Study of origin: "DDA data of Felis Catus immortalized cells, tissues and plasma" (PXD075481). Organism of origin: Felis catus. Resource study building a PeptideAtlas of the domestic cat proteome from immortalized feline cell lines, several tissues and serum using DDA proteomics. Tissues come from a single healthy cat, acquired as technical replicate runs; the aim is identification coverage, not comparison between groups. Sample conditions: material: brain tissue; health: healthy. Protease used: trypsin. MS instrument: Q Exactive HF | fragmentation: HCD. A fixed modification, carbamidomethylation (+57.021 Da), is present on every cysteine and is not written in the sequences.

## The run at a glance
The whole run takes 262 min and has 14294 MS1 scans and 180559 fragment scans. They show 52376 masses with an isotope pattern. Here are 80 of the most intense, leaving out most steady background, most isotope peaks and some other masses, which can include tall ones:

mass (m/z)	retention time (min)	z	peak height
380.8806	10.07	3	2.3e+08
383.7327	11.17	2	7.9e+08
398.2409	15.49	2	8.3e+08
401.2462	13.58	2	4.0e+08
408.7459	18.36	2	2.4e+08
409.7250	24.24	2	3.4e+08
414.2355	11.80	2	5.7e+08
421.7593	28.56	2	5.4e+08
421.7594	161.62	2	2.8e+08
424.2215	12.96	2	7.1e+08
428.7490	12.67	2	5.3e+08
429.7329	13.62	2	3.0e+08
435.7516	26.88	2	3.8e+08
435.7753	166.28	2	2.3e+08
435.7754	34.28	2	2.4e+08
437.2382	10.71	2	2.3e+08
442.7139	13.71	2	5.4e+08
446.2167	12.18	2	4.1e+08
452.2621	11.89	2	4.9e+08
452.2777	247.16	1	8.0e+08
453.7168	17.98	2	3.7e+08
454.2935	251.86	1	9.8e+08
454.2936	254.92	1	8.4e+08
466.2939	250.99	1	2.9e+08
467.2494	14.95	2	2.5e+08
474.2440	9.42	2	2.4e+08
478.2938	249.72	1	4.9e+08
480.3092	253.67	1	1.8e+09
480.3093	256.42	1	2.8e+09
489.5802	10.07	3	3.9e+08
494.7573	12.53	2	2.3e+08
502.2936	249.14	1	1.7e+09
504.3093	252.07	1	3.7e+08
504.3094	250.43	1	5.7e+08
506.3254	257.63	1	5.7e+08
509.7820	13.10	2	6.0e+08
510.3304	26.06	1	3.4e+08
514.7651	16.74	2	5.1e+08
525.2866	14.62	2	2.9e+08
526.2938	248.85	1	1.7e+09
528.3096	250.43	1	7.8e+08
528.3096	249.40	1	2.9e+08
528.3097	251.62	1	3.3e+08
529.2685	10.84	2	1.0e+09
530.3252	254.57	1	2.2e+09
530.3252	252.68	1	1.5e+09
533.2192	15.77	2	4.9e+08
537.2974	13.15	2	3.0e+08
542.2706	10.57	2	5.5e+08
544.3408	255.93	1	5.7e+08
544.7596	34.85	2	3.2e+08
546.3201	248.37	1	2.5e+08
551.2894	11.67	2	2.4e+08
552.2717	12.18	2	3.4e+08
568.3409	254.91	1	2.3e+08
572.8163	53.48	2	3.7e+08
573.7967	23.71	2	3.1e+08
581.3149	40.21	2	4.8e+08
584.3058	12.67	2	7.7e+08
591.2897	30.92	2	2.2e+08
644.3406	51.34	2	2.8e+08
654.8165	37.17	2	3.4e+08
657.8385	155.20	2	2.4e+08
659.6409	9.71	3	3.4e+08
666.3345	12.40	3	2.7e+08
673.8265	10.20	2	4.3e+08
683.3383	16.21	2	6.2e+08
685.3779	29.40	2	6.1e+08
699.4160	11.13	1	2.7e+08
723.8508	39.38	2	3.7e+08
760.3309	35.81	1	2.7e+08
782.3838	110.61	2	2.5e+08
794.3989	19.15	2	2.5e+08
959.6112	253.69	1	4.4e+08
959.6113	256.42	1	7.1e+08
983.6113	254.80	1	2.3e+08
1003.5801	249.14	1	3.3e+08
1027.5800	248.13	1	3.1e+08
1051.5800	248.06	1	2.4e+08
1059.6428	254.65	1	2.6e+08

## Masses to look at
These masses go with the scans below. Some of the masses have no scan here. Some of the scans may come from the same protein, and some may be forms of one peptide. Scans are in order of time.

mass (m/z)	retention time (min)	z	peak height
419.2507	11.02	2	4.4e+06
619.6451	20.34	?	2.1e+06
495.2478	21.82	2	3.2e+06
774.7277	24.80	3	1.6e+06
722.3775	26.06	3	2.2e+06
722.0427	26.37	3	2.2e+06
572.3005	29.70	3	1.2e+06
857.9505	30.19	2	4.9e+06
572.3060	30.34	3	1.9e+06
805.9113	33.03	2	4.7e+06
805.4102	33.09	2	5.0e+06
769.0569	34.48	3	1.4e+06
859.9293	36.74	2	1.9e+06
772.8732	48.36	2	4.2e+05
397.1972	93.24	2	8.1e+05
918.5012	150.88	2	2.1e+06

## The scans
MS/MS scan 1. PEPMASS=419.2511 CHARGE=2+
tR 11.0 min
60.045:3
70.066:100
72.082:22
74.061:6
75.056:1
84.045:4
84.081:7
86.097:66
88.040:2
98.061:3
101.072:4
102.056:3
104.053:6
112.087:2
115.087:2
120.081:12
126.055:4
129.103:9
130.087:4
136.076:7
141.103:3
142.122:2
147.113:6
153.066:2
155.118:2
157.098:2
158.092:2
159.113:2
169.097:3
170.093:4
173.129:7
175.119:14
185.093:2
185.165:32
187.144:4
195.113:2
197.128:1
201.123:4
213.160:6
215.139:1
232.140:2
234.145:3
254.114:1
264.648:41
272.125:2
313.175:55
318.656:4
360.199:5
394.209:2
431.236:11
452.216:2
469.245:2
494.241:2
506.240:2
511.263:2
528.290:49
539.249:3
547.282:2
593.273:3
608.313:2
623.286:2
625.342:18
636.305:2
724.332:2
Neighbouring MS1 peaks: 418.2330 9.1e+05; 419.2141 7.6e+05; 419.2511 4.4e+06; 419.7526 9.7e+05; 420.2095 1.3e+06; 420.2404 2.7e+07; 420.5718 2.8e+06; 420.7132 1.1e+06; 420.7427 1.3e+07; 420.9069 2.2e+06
What it could be: {"LVPPAQGR": "high"}
Annotated peaks:
70.066,Imm-P
86.097,Imm-L/I
313.175,y6++
528.290,y5
264.648,y5++
185.165,a2
72.082,Imm-V
625.342,y6
175.119,y1
431.236,y4
213.160,b2
360.199,y3
101.072,Imm-Q
84.045,Imm-Q-NH3
141.103,internal PA-CO
169.097,internal PA
511.263,y5-NH3
608.313,y6-NH3
158.092,y1-NH3
195.113,internal PP
232.140,y2
112.087,Imm-R-NH3
394.209,internal PPAQ
197.128,internal VP

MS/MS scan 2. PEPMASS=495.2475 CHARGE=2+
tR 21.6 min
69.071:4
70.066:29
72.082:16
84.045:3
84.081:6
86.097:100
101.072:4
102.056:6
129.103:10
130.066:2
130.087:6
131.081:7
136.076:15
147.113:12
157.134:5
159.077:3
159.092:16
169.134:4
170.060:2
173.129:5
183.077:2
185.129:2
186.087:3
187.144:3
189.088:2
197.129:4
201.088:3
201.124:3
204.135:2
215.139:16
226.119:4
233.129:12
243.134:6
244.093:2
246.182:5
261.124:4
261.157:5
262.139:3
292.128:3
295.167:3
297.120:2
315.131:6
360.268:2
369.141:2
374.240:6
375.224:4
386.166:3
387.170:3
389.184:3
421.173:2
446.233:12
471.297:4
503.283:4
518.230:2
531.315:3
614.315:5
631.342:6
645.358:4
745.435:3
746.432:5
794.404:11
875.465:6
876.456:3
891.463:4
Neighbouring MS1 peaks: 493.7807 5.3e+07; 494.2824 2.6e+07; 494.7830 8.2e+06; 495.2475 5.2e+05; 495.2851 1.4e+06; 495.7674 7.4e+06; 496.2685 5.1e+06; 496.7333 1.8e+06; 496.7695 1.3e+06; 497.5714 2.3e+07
What it could be: {"SAWSSPQVK": "fairly high"}
Annotated peaks:
70.066,Imm-P
159.092,Imm-W
72.082,Imm-V
147.113,y1
129.103,y1-H2O
131.081,a2
374.240,y3
84.081,Imm-K-NH3
130.087,y1-NH3
246.182,y2
101.072,Imm-Q
645.358,y6
471.297,y4
84.045,Imm-Q-NH3
159.077,b2
Apparently also in the isolation window: VPYQELGGK (2+, m/z 495.77): b2 197.129, y2 204.135, y3 261.157, y5 503.283, y6 631.342, y7 794.404, y8 891.463

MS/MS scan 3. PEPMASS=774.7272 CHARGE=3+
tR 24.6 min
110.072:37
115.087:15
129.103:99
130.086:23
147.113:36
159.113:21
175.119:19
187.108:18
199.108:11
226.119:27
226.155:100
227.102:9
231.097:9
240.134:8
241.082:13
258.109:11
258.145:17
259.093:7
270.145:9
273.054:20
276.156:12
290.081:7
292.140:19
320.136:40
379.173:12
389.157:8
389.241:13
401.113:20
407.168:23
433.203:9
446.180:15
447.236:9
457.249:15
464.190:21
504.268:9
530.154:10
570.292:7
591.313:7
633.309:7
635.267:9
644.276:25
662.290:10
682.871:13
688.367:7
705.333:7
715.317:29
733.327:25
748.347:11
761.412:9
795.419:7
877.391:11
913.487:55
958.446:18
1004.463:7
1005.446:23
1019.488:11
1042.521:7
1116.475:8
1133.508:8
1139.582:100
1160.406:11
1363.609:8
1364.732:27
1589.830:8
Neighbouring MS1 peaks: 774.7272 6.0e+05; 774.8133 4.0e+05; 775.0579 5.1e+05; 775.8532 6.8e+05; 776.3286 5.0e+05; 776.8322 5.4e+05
What it could be: {"(-17.03)-QAHSGPTAPQPKPEPQLQSQGR": "high"}
Annotated peaks:
1139.582,y10
226.155,internal PK
913.487,y8
320.136,b3
110.072,Imm-H
715.317,b8-H2O
226.119,internal PQ
1364.732,y12
644.276,b7-H2O
733.327,b8
407.168,b4
464.190,b5
175.119,y1
292.140,a3
958.446,b10
446.180,b5-H2O
457.249,y8++
682.871,y12++
379.173,a4
199.108,internal PT
662.290,b7
270.145,internal PTA
227.102,internal PE
447.236,y4
389.157,b4-H2O
1589.830,y14
688.367,y6
795.419,y14++
570.292,y10++
1042.521,y9
705.333,a8

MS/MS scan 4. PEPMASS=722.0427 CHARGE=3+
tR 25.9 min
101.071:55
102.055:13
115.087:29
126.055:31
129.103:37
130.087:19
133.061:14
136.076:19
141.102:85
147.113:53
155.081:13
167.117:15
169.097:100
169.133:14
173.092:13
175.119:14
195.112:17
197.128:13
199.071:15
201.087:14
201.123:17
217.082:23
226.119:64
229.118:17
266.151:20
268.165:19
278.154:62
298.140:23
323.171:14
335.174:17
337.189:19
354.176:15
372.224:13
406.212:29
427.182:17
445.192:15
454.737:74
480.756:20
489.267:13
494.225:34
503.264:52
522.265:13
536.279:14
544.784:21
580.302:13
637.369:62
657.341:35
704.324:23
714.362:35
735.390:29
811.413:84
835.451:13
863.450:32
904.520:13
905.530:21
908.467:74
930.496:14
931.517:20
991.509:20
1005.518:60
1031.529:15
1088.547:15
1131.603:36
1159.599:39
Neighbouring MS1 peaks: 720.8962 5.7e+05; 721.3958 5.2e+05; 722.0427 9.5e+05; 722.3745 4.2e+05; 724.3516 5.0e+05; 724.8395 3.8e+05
What it could be: {"APQQGRPPQAQPPPGPGPAGMK": "high"}
Annotated peaks:
169.097,b2
141.102,a2
811.413,y9
454.737,y10++
908.467,y10
226.119,internal PQ
278.154,y2
1005.518,y11
101.071,Imm-Q
147.113,y1
503.264,y5
1159.599,b11
129.103,y1-H2O
1131.603,a11
657.341,y7
714.362,y8
735.390,b7
406.212,y4
480.756,b9++
130.087,y1-NH3
335.174,y3
195.112,internal PP
1031.529,b10
167.117,internal PP-CO
354.176,internal PQQ
323.171,internal PPQ
580.302,b11++
522.265,internal PPQAQ
155.081,internal PG
Apparently also in the isolation window: AEPAPAPAVPPAPQK (2+, m/z 720.90): b2 201.087, b3 298.140, y3 372.224, y6 637.369, y9 904.520

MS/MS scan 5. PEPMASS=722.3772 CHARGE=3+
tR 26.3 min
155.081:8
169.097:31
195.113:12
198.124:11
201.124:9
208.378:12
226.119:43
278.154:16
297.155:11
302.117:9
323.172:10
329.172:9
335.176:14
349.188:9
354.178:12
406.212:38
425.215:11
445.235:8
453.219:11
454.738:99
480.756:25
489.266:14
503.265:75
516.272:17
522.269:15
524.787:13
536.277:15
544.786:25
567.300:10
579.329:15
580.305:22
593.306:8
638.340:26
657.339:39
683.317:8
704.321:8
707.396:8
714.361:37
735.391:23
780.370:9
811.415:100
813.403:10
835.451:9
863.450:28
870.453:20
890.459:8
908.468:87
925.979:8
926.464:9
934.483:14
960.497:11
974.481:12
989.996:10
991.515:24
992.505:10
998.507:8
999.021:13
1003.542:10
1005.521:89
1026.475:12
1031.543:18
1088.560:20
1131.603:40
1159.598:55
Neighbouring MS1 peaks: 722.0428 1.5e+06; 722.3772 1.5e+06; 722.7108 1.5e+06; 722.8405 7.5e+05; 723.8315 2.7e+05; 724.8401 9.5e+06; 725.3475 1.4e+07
What it could be: {"APQQGRPPQAQPPPGPGPAGMK picked at isotope +1": "high"}
Annotated peaks:
811.415,y9
454.738,y10++
1005.521,y11
908.468,y10
503.265,y5
1159.598,b11
226.119,internal PQ
1131.603,a11
657.339,y7
406.212,y4
714.361,y8
169.097,b2
638.340,b6
480.756,b9++
735.391,b7
580.305,b11++
870.453,y18++
1031.543,b10
516.272,b10++
278.154,y2
522.269,internal PPQAQ
934.483,y19++
335.176,y3
195.113,internal PP
354.178,internal PQQ
425.215,b4
198.124,internal PQ-CO
960.497,b9
297.155,b3
989.996,y20-NH3++
323.172,internal PPQ
1003.542,a10
567.300,y12++
329.172,y7++
349.188,internal PPPG
998.507,y20++
707.396,a7
925.979,y19-NH3++
155.081,internal PG

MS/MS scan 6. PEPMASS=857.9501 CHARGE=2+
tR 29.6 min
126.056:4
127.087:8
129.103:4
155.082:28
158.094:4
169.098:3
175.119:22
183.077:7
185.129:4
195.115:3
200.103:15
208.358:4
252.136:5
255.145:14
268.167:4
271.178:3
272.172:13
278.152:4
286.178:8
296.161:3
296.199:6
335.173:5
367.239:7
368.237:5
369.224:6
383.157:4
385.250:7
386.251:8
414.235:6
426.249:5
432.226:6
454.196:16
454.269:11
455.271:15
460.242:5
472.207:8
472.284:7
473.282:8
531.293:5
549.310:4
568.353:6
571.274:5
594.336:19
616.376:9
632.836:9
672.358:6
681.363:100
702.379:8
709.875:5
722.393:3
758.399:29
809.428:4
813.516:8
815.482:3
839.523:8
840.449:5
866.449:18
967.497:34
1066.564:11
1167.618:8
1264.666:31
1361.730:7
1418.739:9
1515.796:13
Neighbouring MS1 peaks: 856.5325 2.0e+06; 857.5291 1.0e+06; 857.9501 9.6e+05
What it could be: {"AQPGPPTVTGSQPAGPPR": "high"}
Annotated peaks:
681.363,y14++
967.497,y10
1264.666,y13
758.399,y16++
155.082,internal PG
175.119,y1
594.336,y6
866.449,y9
200.103,b2
255.145,y2-NH3
1515.796,y16
272.172,y2
1066.564,y11
632.836,y13++
1418.739,y15
127.087,internal PG-CO
1167.618,y12
183.077,b2-NH3
1361.730,y14
369.224,y3
672.358,y14-H2O++
252.136,internal PGP
709.875,y15++
426.249,y4
809.428,y8
278.152,internal PPT-H2O
158.094,y1-NH3
722.393,y7
296.161,internal PPT
195.115,internal PP
169.098,internal PA

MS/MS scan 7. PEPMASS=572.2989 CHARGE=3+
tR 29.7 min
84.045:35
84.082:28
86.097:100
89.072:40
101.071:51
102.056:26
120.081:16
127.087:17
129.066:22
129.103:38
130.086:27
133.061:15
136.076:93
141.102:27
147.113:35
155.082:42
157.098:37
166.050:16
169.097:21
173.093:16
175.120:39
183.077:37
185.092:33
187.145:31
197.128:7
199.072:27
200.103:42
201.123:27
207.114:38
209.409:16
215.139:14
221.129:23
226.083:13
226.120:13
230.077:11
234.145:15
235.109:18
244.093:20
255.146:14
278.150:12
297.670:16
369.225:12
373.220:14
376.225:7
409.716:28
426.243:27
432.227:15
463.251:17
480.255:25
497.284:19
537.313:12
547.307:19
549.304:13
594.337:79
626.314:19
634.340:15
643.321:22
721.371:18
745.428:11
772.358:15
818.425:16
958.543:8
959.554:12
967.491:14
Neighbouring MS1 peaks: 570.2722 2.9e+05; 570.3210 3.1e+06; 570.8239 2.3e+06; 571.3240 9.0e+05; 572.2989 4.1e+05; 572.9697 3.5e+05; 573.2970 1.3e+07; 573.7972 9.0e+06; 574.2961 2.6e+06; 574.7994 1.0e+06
The same neutral mass as scan 6, in a different charge state and at about the same time. Shared peaks include that scan's b2, y1, y3, y4, y6 and y10.
What it could be: {"AQPGPPTVTGSQPAGPPR": "fairly high"}
Annotated peaks:
594.337,y6
101.071,Imm-Q
200.103,b2
175.120,y1
183.077,b2-NH3
84.045,Imm-Q-NH3
426.243,y4
480.255,y5-NH3
497.284,y5
297.670,y6++
967.491,y10
255.146,y2-NH3
226.120,internal PAG
549.304,internal PGPPTV
369.225,y3

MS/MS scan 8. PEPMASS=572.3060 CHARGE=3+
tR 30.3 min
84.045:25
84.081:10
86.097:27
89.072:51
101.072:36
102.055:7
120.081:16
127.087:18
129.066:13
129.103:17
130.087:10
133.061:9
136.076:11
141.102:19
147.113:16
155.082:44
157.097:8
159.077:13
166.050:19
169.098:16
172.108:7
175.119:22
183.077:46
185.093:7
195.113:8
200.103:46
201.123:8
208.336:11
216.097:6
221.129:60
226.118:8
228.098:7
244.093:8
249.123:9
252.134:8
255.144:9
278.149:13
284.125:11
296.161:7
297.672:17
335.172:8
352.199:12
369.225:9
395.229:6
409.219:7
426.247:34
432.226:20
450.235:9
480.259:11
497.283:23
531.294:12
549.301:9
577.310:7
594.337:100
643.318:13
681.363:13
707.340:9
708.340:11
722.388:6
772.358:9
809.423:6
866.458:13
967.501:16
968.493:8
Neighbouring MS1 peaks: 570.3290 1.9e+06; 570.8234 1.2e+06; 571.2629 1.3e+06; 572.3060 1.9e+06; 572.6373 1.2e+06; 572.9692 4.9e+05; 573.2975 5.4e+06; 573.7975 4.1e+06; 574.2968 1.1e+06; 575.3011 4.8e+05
The same neutral mass as scan 6, at another charge. Recurring here: that scan's y1, y3, y4, y6, y7, y8, y10 and y14++.
What it could be: {"AQPGPPTVTGSQPAGPPR": "high"}
Annotated peaks:
594.337,y6
183.077,b2-NH3
200.103,b2
101.072,Imm-Q
426.247,y4
84.045,Imm-Q-NH3
497.283,y5
175.119,y1
297.672,y6++
967.501,y10
278.149,internal PPT-H2O
681.363,y14++
352.199,y3-NH3
480.259,y5-NH3
255.144,y2-NH3
369.225,y3
549.301,internal PGPPTV
450.235,internal PGPPT
252.134,internal PGP
226.118,internal PAG
577.310,y6-NH3
409.219,y4-NH3
296.161,internal PPT
172.108,a2
722.388,y7
395.229,internal PPTV
809.423,y8

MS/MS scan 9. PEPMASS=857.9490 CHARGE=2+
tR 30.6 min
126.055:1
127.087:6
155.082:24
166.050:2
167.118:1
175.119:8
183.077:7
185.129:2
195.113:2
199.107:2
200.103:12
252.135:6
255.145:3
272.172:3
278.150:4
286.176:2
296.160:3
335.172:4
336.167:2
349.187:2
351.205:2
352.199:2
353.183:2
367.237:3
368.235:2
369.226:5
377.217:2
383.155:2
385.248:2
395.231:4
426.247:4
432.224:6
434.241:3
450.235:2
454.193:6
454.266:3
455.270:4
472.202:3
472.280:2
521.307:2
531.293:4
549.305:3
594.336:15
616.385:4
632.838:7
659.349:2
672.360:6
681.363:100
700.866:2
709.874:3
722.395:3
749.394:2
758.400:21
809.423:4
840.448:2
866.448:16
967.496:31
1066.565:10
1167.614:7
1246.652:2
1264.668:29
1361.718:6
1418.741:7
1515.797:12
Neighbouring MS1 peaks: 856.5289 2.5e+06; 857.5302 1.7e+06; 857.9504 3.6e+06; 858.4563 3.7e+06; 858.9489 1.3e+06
Same precursor as scan 6. The peaks in common include scan 6's y13, y13++, y14, y14++, y15, y15++, y16 and y16++.
What it could be: {"AQPGPPTVTGSQPAGPPR": "high"}
Annotated peaks:
681.363,y14++
967.496,y10
1264.668,y13
155.082,internal PG
758.400,y16++
866.448,y9
594.336,y6
1515.797,y16
200.103,b2
1066.565,y11
175.119,y1
1167.614,y12
183.077,b2-NH3
632.838,y13++
1418.741,y15
1361.718,y14
252.135,internal PGP
127.087,internal PG-CO
672.360,y14-H2O++
369.226,y3
426.247,y4
395.231,internal PPTV
809.423,y8
278.150,internal PPT-H2O
296.160,internal PPT
255.145,y2-NH3
722.395,y7
549.305,internal PGPPTV
272.172,y2
709.874,y15++
749.394,y16-H2O++
349.187,internal PGPP
352.199,y3-NH3
195.113,internal PP
450.235,internal PGPPT
336.167,b4-H2O
1246.652,y13-H2O
700.866,y15-H2O++
353.183,internal GPPT
199.107,internal PT
167.118,internal PP-CO

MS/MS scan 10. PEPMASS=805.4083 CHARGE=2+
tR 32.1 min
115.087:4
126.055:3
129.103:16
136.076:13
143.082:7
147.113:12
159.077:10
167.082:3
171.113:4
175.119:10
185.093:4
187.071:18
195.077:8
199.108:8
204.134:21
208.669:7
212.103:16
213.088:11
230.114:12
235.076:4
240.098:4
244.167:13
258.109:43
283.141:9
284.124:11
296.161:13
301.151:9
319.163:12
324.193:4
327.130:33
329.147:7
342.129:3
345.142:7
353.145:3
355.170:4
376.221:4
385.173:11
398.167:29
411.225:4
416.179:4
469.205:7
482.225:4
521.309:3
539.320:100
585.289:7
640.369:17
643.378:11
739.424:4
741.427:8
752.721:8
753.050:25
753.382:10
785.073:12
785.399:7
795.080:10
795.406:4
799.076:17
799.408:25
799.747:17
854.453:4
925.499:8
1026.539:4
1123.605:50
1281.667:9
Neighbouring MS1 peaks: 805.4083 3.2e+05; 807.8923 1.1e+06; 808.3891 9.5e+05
What it could be: {"ADAASAPTADVTPPTPK": "high"}
Annotated peaks:
539.320,y5
1123.605,y11
258.109,b3
398.167,b5-H2O
187.071,b2
640.369,y6
129.103,y1-H2O
244.167,y2
296.161,internal TPP
147.113,y1
230.114,a3
385.173,internal PTAD
159.077,a2
301.151,a4
1281.667,y13
199.108,internal PT
925.499,y9
345.142,internal DAAS
329.147,b4
143.082,internal AA
585.289,internal PTADVT
469.205,b6-H2O
115.087,internal AA-CO
854.453,y8
416.179,b5
171.113,internal PT-CO
1026.539,y10
240.098,b3-H2O
739.424,y7
521.309,y5-H2O

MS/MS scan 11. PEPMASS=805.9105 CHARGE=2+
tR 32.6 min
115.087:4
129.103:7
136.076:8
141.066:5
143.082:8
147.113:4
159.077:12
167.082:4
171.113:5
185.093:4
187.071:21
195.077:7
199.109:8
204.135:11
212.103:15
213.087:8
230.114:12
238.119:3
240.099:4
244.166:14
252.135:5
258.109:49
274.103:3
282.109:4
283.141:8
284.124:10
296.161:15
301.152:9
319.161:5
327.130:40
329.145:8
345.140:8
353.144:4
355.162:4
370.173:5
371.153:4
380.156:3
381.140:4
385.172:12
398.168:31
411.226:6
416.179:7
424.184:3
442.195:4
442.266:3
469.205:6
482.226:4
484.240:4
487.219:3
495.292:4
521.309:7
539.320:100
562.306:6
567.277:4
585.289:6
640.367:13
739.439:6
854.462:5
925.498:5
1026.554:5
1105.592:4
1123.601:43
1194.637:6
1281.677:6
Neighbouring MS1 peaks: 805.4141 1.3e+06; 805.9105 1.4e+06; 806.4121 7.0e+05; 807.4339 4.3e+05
What it could be: {"ADAASAPTADVTPPTPK picked at isotope +1": "high"}
Annotated peaks:
539.320,y5
258.109,b3
1123.601,y11
398.168,b5-H2O
187.071,b2
296.161,internal TPP
244.166,y2
640.367,y6
159.077,a2
230.114,a3
385.172,internal PTAD
301.152,a4
329.145,b4
143.082,internal AA
199.109,internal PT
345.140,internal DAAS
416.179,b5
129.103,y1-H2O
521.309,y5-H2O
585.289,internal PTADVT
739.439,y7
1281.677,y13
469.205,b6-H2O
562.306,y11++
1194.637,y12
1026.554,y10
925.498,y9
854.462,y8
171.113,internal PT-CO
240.099,b3-H2O
484.240,internal PTADV
115.087,internal AA-CO
1105.592,y11-H2O
147.113,y1
487.219,b6
442.266,y4

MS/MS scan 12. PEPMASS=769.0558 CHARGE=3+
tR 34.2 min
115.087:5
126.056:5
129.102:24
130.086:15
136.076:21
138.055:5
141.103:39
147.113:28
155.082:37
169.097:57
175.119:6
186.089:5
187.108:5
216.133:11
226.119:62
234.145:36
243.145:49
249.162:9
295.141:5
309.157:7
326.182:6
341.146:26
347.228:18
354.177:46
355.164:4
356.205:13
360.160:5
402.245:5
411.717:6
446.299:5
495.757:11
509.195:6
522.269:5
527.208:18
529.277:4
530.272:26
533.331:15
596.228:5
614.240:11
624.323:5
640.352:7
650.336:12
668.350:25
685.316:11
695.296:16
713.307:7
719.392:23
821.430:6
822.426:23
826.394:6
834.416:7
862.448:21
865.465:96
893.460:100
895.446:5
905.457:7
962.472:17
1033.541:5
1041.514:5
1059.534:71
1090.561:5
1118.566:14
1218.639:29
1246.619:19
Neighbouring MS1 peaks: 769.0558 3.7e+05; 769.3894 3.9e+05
What it could be: {"AGARPGGTPGAPAGQPGADGESVLSK": "high"}
Annotated peaks:
893.460,b11
865.465,a11
1059.534,y11
226.119,internal QP
169.097,internal AP
354.177,internal PAGQ
141.103,internal AP-CO
155.082,internal PG
234.145,y2
1218.639,a15
147.113,y1
530.272,y11++
341.146,internal PGAD
668.350,b8
129.102,y1-H2O
719.392,y7
822.426,b10
1246.619,b15
347.228,y3
527.208,internal PGADGE
962.472,y10
130.086,y1-NH3
533.331,y5
1118.566,b14
356.205,b4
650.336,b8-H2O
495.757,b12++
216.133,y2-H2O
834.416,y8
640.352,a8
905.457,y9
411.717,b10++
186.089,internal GQ
1041.514,y11-H2O
522.269,b13-H2O++
187.108,internal SV
446.299,y4

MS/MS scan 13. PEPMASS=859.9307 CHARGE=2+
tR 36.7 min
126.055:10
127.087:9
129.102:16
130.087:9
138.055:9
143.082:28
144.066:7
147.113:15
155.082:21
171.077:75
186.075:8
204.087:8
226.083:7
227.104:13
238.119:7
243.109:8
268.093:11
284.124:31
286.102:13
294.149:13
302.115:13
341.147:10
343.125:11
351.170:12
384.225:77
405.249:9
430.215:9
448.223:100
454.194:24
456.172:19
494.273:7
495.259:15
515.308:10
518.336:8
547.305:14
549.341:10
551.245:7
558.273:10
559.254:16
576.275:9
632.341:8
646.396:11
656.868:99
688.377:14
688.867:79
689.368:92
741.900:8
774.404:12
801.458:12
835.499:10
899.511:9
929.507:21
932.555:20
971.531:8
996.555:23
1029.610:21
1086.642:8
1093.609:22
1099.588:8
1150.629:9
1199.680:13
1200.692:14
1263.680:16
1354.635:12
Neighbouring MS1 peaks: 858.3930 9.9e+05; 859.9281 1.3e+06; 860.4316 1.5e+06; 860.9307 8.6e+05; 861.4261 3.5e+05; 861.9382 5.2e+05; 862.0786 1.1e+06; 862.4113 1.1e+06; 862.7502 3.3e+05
What it could be: {"GDP(+15.99)GP(+15.99)P(+15.99)GPPPIIQPGM(+15.99)K": "low", "GDP(+15.99)GP(+15.99)P(+15.99)GPPPIIQP(+15.99)GMK": "very low"}
Positional isomers that this scan does not fully resolve.
Annotated peaks (top candidate):
448.223,y4
656.868,y13-CH4SO++
689.368,y6
688.867,y13++
384.225,y4-CH4SO
284.124,internal P(+15.99)GP(+15.99)
454.194,internal P(+15.99)GP(+15.99)P(+15.99)G
996.555,y9
1093.609,y10
1029.610,y10-CH4SO
932.555,y9-CH4SO
456.172,b5
129.102,y1-H2O
1263.680,y12
559.254,y5-NH3
147.113,y1
547.305,y10++
1200.692,y12-CH4SO isotope
286.102,b3
294.149,y2
302.115,internal PGM(+15.99)
1199.680,y12-CH4SO
351.170,y3
268.093,b3-H2O
343.125,b4
646.396,internal PPPIIQ
515.308,y10-CH4SO++
341.147,internal GP(+15.99)P(+15.99)G
549.341,internal PPIIQ
835.499,y8-CH4SO
899.511,y8
405.249,internal PPPI
1150.629,y11
130.087,y1-NH3
430.215,y4-H2O
518.336,internal PPPII
632.341,y12++
551.245,internal P(+15.99)GP(+15.99)P(+15.99)GP

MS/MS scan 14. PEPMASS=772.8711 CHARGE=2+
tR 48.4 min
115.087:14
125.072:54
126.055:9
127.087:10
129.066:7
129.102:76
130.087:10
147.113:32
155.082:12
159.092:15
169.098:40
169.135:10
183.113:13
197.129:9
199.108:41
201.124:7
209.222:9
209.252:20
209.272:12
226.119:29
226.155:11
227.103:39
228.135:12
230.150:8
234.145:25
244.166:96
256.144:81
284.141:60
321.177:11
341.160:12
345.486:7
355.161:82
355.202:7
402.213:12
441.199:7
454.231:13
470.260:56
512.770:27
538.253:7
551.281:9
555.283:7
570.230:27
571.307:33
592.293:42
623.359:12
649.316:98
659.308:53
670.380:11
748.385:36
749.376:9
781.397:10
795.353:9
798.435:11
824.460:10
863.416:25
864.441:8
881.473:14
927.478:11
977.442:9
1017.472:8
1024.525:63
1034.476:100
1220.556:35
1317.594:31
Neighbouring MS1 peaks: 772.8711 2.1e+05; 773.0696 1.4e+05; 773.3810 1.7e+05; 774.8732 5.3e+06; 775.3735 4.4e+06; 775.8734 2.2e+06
What it could be: {"GAVPWGNDVGPSSSSK": "high"}
Annotated peaks:
1034.476,y11
649.316,y7
129.102,y1-H2O
659.308,y13++
592.293,y6
748.385,y8
1220.556,y12
147.113,y1
570.230,internal PWGND
234.145,y2
863.416,y9
159.092,Imm-W
228.135,b3
341.160,internal PWG
321.177,y3
130.087,y1-NH3
129.066,b2

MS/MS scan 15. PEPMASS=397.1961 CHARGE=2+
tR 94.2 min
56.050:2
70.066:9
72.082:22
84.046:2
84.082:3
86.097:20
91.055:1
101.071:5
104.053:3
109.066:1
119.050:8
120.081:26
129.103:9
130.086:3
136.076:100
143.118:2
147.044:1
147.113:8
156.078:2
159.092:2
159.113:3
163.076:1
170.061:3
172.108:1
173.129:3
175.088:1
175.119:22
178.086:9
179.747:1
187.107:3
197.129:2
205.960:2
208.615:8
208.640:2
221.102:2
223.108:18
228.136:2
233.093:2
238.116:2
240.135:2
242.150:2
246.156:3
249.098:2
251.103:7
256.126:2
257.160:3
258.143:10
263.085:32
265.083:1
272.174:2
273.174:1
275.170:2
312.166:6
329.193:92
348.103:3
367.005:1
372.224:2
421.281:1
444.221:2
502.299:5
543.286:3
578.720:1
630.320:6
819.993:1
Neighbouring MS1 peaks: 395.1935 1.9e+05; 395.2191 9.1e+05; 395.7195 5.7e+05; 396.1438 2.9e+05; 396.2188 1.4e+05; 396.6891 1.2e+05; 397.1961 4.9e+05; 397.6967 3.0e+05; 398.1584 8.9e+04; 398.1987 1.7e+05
What it could be: {"YSVDPGR": "high"}
Annotated peaks:
136.076,Imm-Y
329.193,y3
175.119,y1
72.082,Imm-V
223.108,a2
70.066,Imm-P
251.103,b2
630.320,y6
312.166,y3-NH3
187.107,internal SV
159.113,internal SV-CO
543.286,y5
233.093,b2-H2O
444.221,y4

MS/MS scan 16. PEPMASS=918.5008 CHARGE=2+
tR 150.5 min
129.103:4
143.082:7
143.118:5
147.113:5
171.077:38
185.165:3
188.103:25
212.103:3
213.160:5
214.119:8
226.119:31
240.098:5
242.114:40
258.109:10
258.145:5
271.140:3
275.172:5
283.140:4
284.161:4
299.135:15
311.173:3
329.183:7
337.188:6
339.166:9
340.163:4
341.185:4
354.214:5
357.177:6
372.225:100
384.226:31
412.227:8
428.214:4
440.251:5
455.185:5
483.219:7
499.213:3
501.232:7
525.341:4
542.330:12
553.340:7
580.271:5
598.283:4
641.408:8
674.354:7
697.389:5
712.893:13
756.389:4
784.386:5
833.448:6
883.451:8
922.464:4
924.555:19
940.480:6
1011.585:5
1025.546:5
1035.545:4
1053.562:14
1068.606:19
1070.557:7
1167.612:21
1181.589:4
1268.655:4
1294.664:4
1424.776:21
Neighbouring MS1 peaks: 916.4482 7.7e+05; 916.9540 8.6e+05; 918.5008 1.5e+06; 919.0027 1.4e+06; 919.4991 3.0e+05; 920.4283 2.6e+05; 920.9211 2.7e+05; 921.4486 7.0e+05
What it could be: {"GLP(+15.99)GAP(+15.99)GSVGSP(+15.99)GIVGIPQK": "medium"}
Annotated peaks:
372.225,y3
242.114,internal P(+15.99)GA
1424.776,y15
1068.606,y11
924.555,y9
299.135,internal GAP(+15.99)G
712.893,y15++
542.330,y5
258.109,internal P(+15.99)GS
501.232,internal P(+15.99)GSVGS
357.177,internal P(+15.99)GSV
833.448,y18++
240.098,internal P(+15.99)GS-H2O
143.118,a2
275.172,y2
147.113,y1
354.214,y3-H2O
440.251,internal P(+15.99)GIVG
1011.585,y10
258.145,y2-NH3
341.185,b4
1294.664,b15
129.103,y1-H2O
284.161,b3
499.213,internal P(+15.99)GAP(+15.99)GS

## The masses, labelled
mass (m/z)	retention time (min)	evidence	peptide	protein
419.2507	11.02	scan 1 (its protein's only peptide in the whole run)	LVPPAQGR	TRIM9 (rests on one peptide)
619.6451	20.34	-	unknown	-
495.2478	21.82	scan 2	SAWSSPQVK	NCEH1
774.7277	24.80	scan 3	(-17.03)-QAHSGPTAPQPKPEPQLQSQGR	BSN
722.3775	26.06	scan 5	APQQGRPPQAQPPPGPGPAGMK picked at isotope +1	BSN
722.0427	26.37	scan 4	APQQGRPPQAQPPPGPGPAGMK	BSN
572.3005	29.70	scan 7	AQPGPPTVTGSQPAGPPR	BSN
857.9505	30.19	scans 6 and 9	AQPGPPTVTGSQPAGPPR	BSN
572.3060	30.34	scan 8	AQPGPPTVTGSQPAGPPR	BSN
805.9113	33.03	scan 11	ADAASAPTADVTPPTPK picked at isotope +1	GORASP2
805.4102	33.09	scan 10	ADAASAPTADVTPPTPK	GORASP2
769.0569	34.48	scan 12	AGARPGGTPGAPAGQPGADGESVLSK	BSN
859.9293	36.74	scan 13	GDP(+15.99)GP(+15.99)P(+15.99)GPPPIIQPGM(+15.99)K (uncertain)	COL4A2, if the peptide is right
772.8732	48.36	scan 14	GAVPWGNDVGPSSSSK	ASAP1
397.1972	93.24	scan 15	YSVDPGR	NCEH1
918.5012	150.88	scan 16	GLP(+15.99)GAP(+15.99)GSVGSP(+15.99)GIVGIPQK (uncertain)	COL4A2, if the peptide is right

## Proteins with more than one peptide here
- Scans 2 and 15: 2 peptides of Neutral cholesterol ester hydrolase 1 (NCEH1, A0ABI7WPK8). These scans cover residues 73-81 and 178-184 of its 408 residues.
- Scans 3, 4, 5, 6, 7, 8, 9 and 12: 4 peptides of Zinc finger piccolo-type domain-containing protein (BSN, A0ABI7ZKT6). These scans cover residues 3727-3748, 3822-3839 and 3852-3899 of its 3927 residues.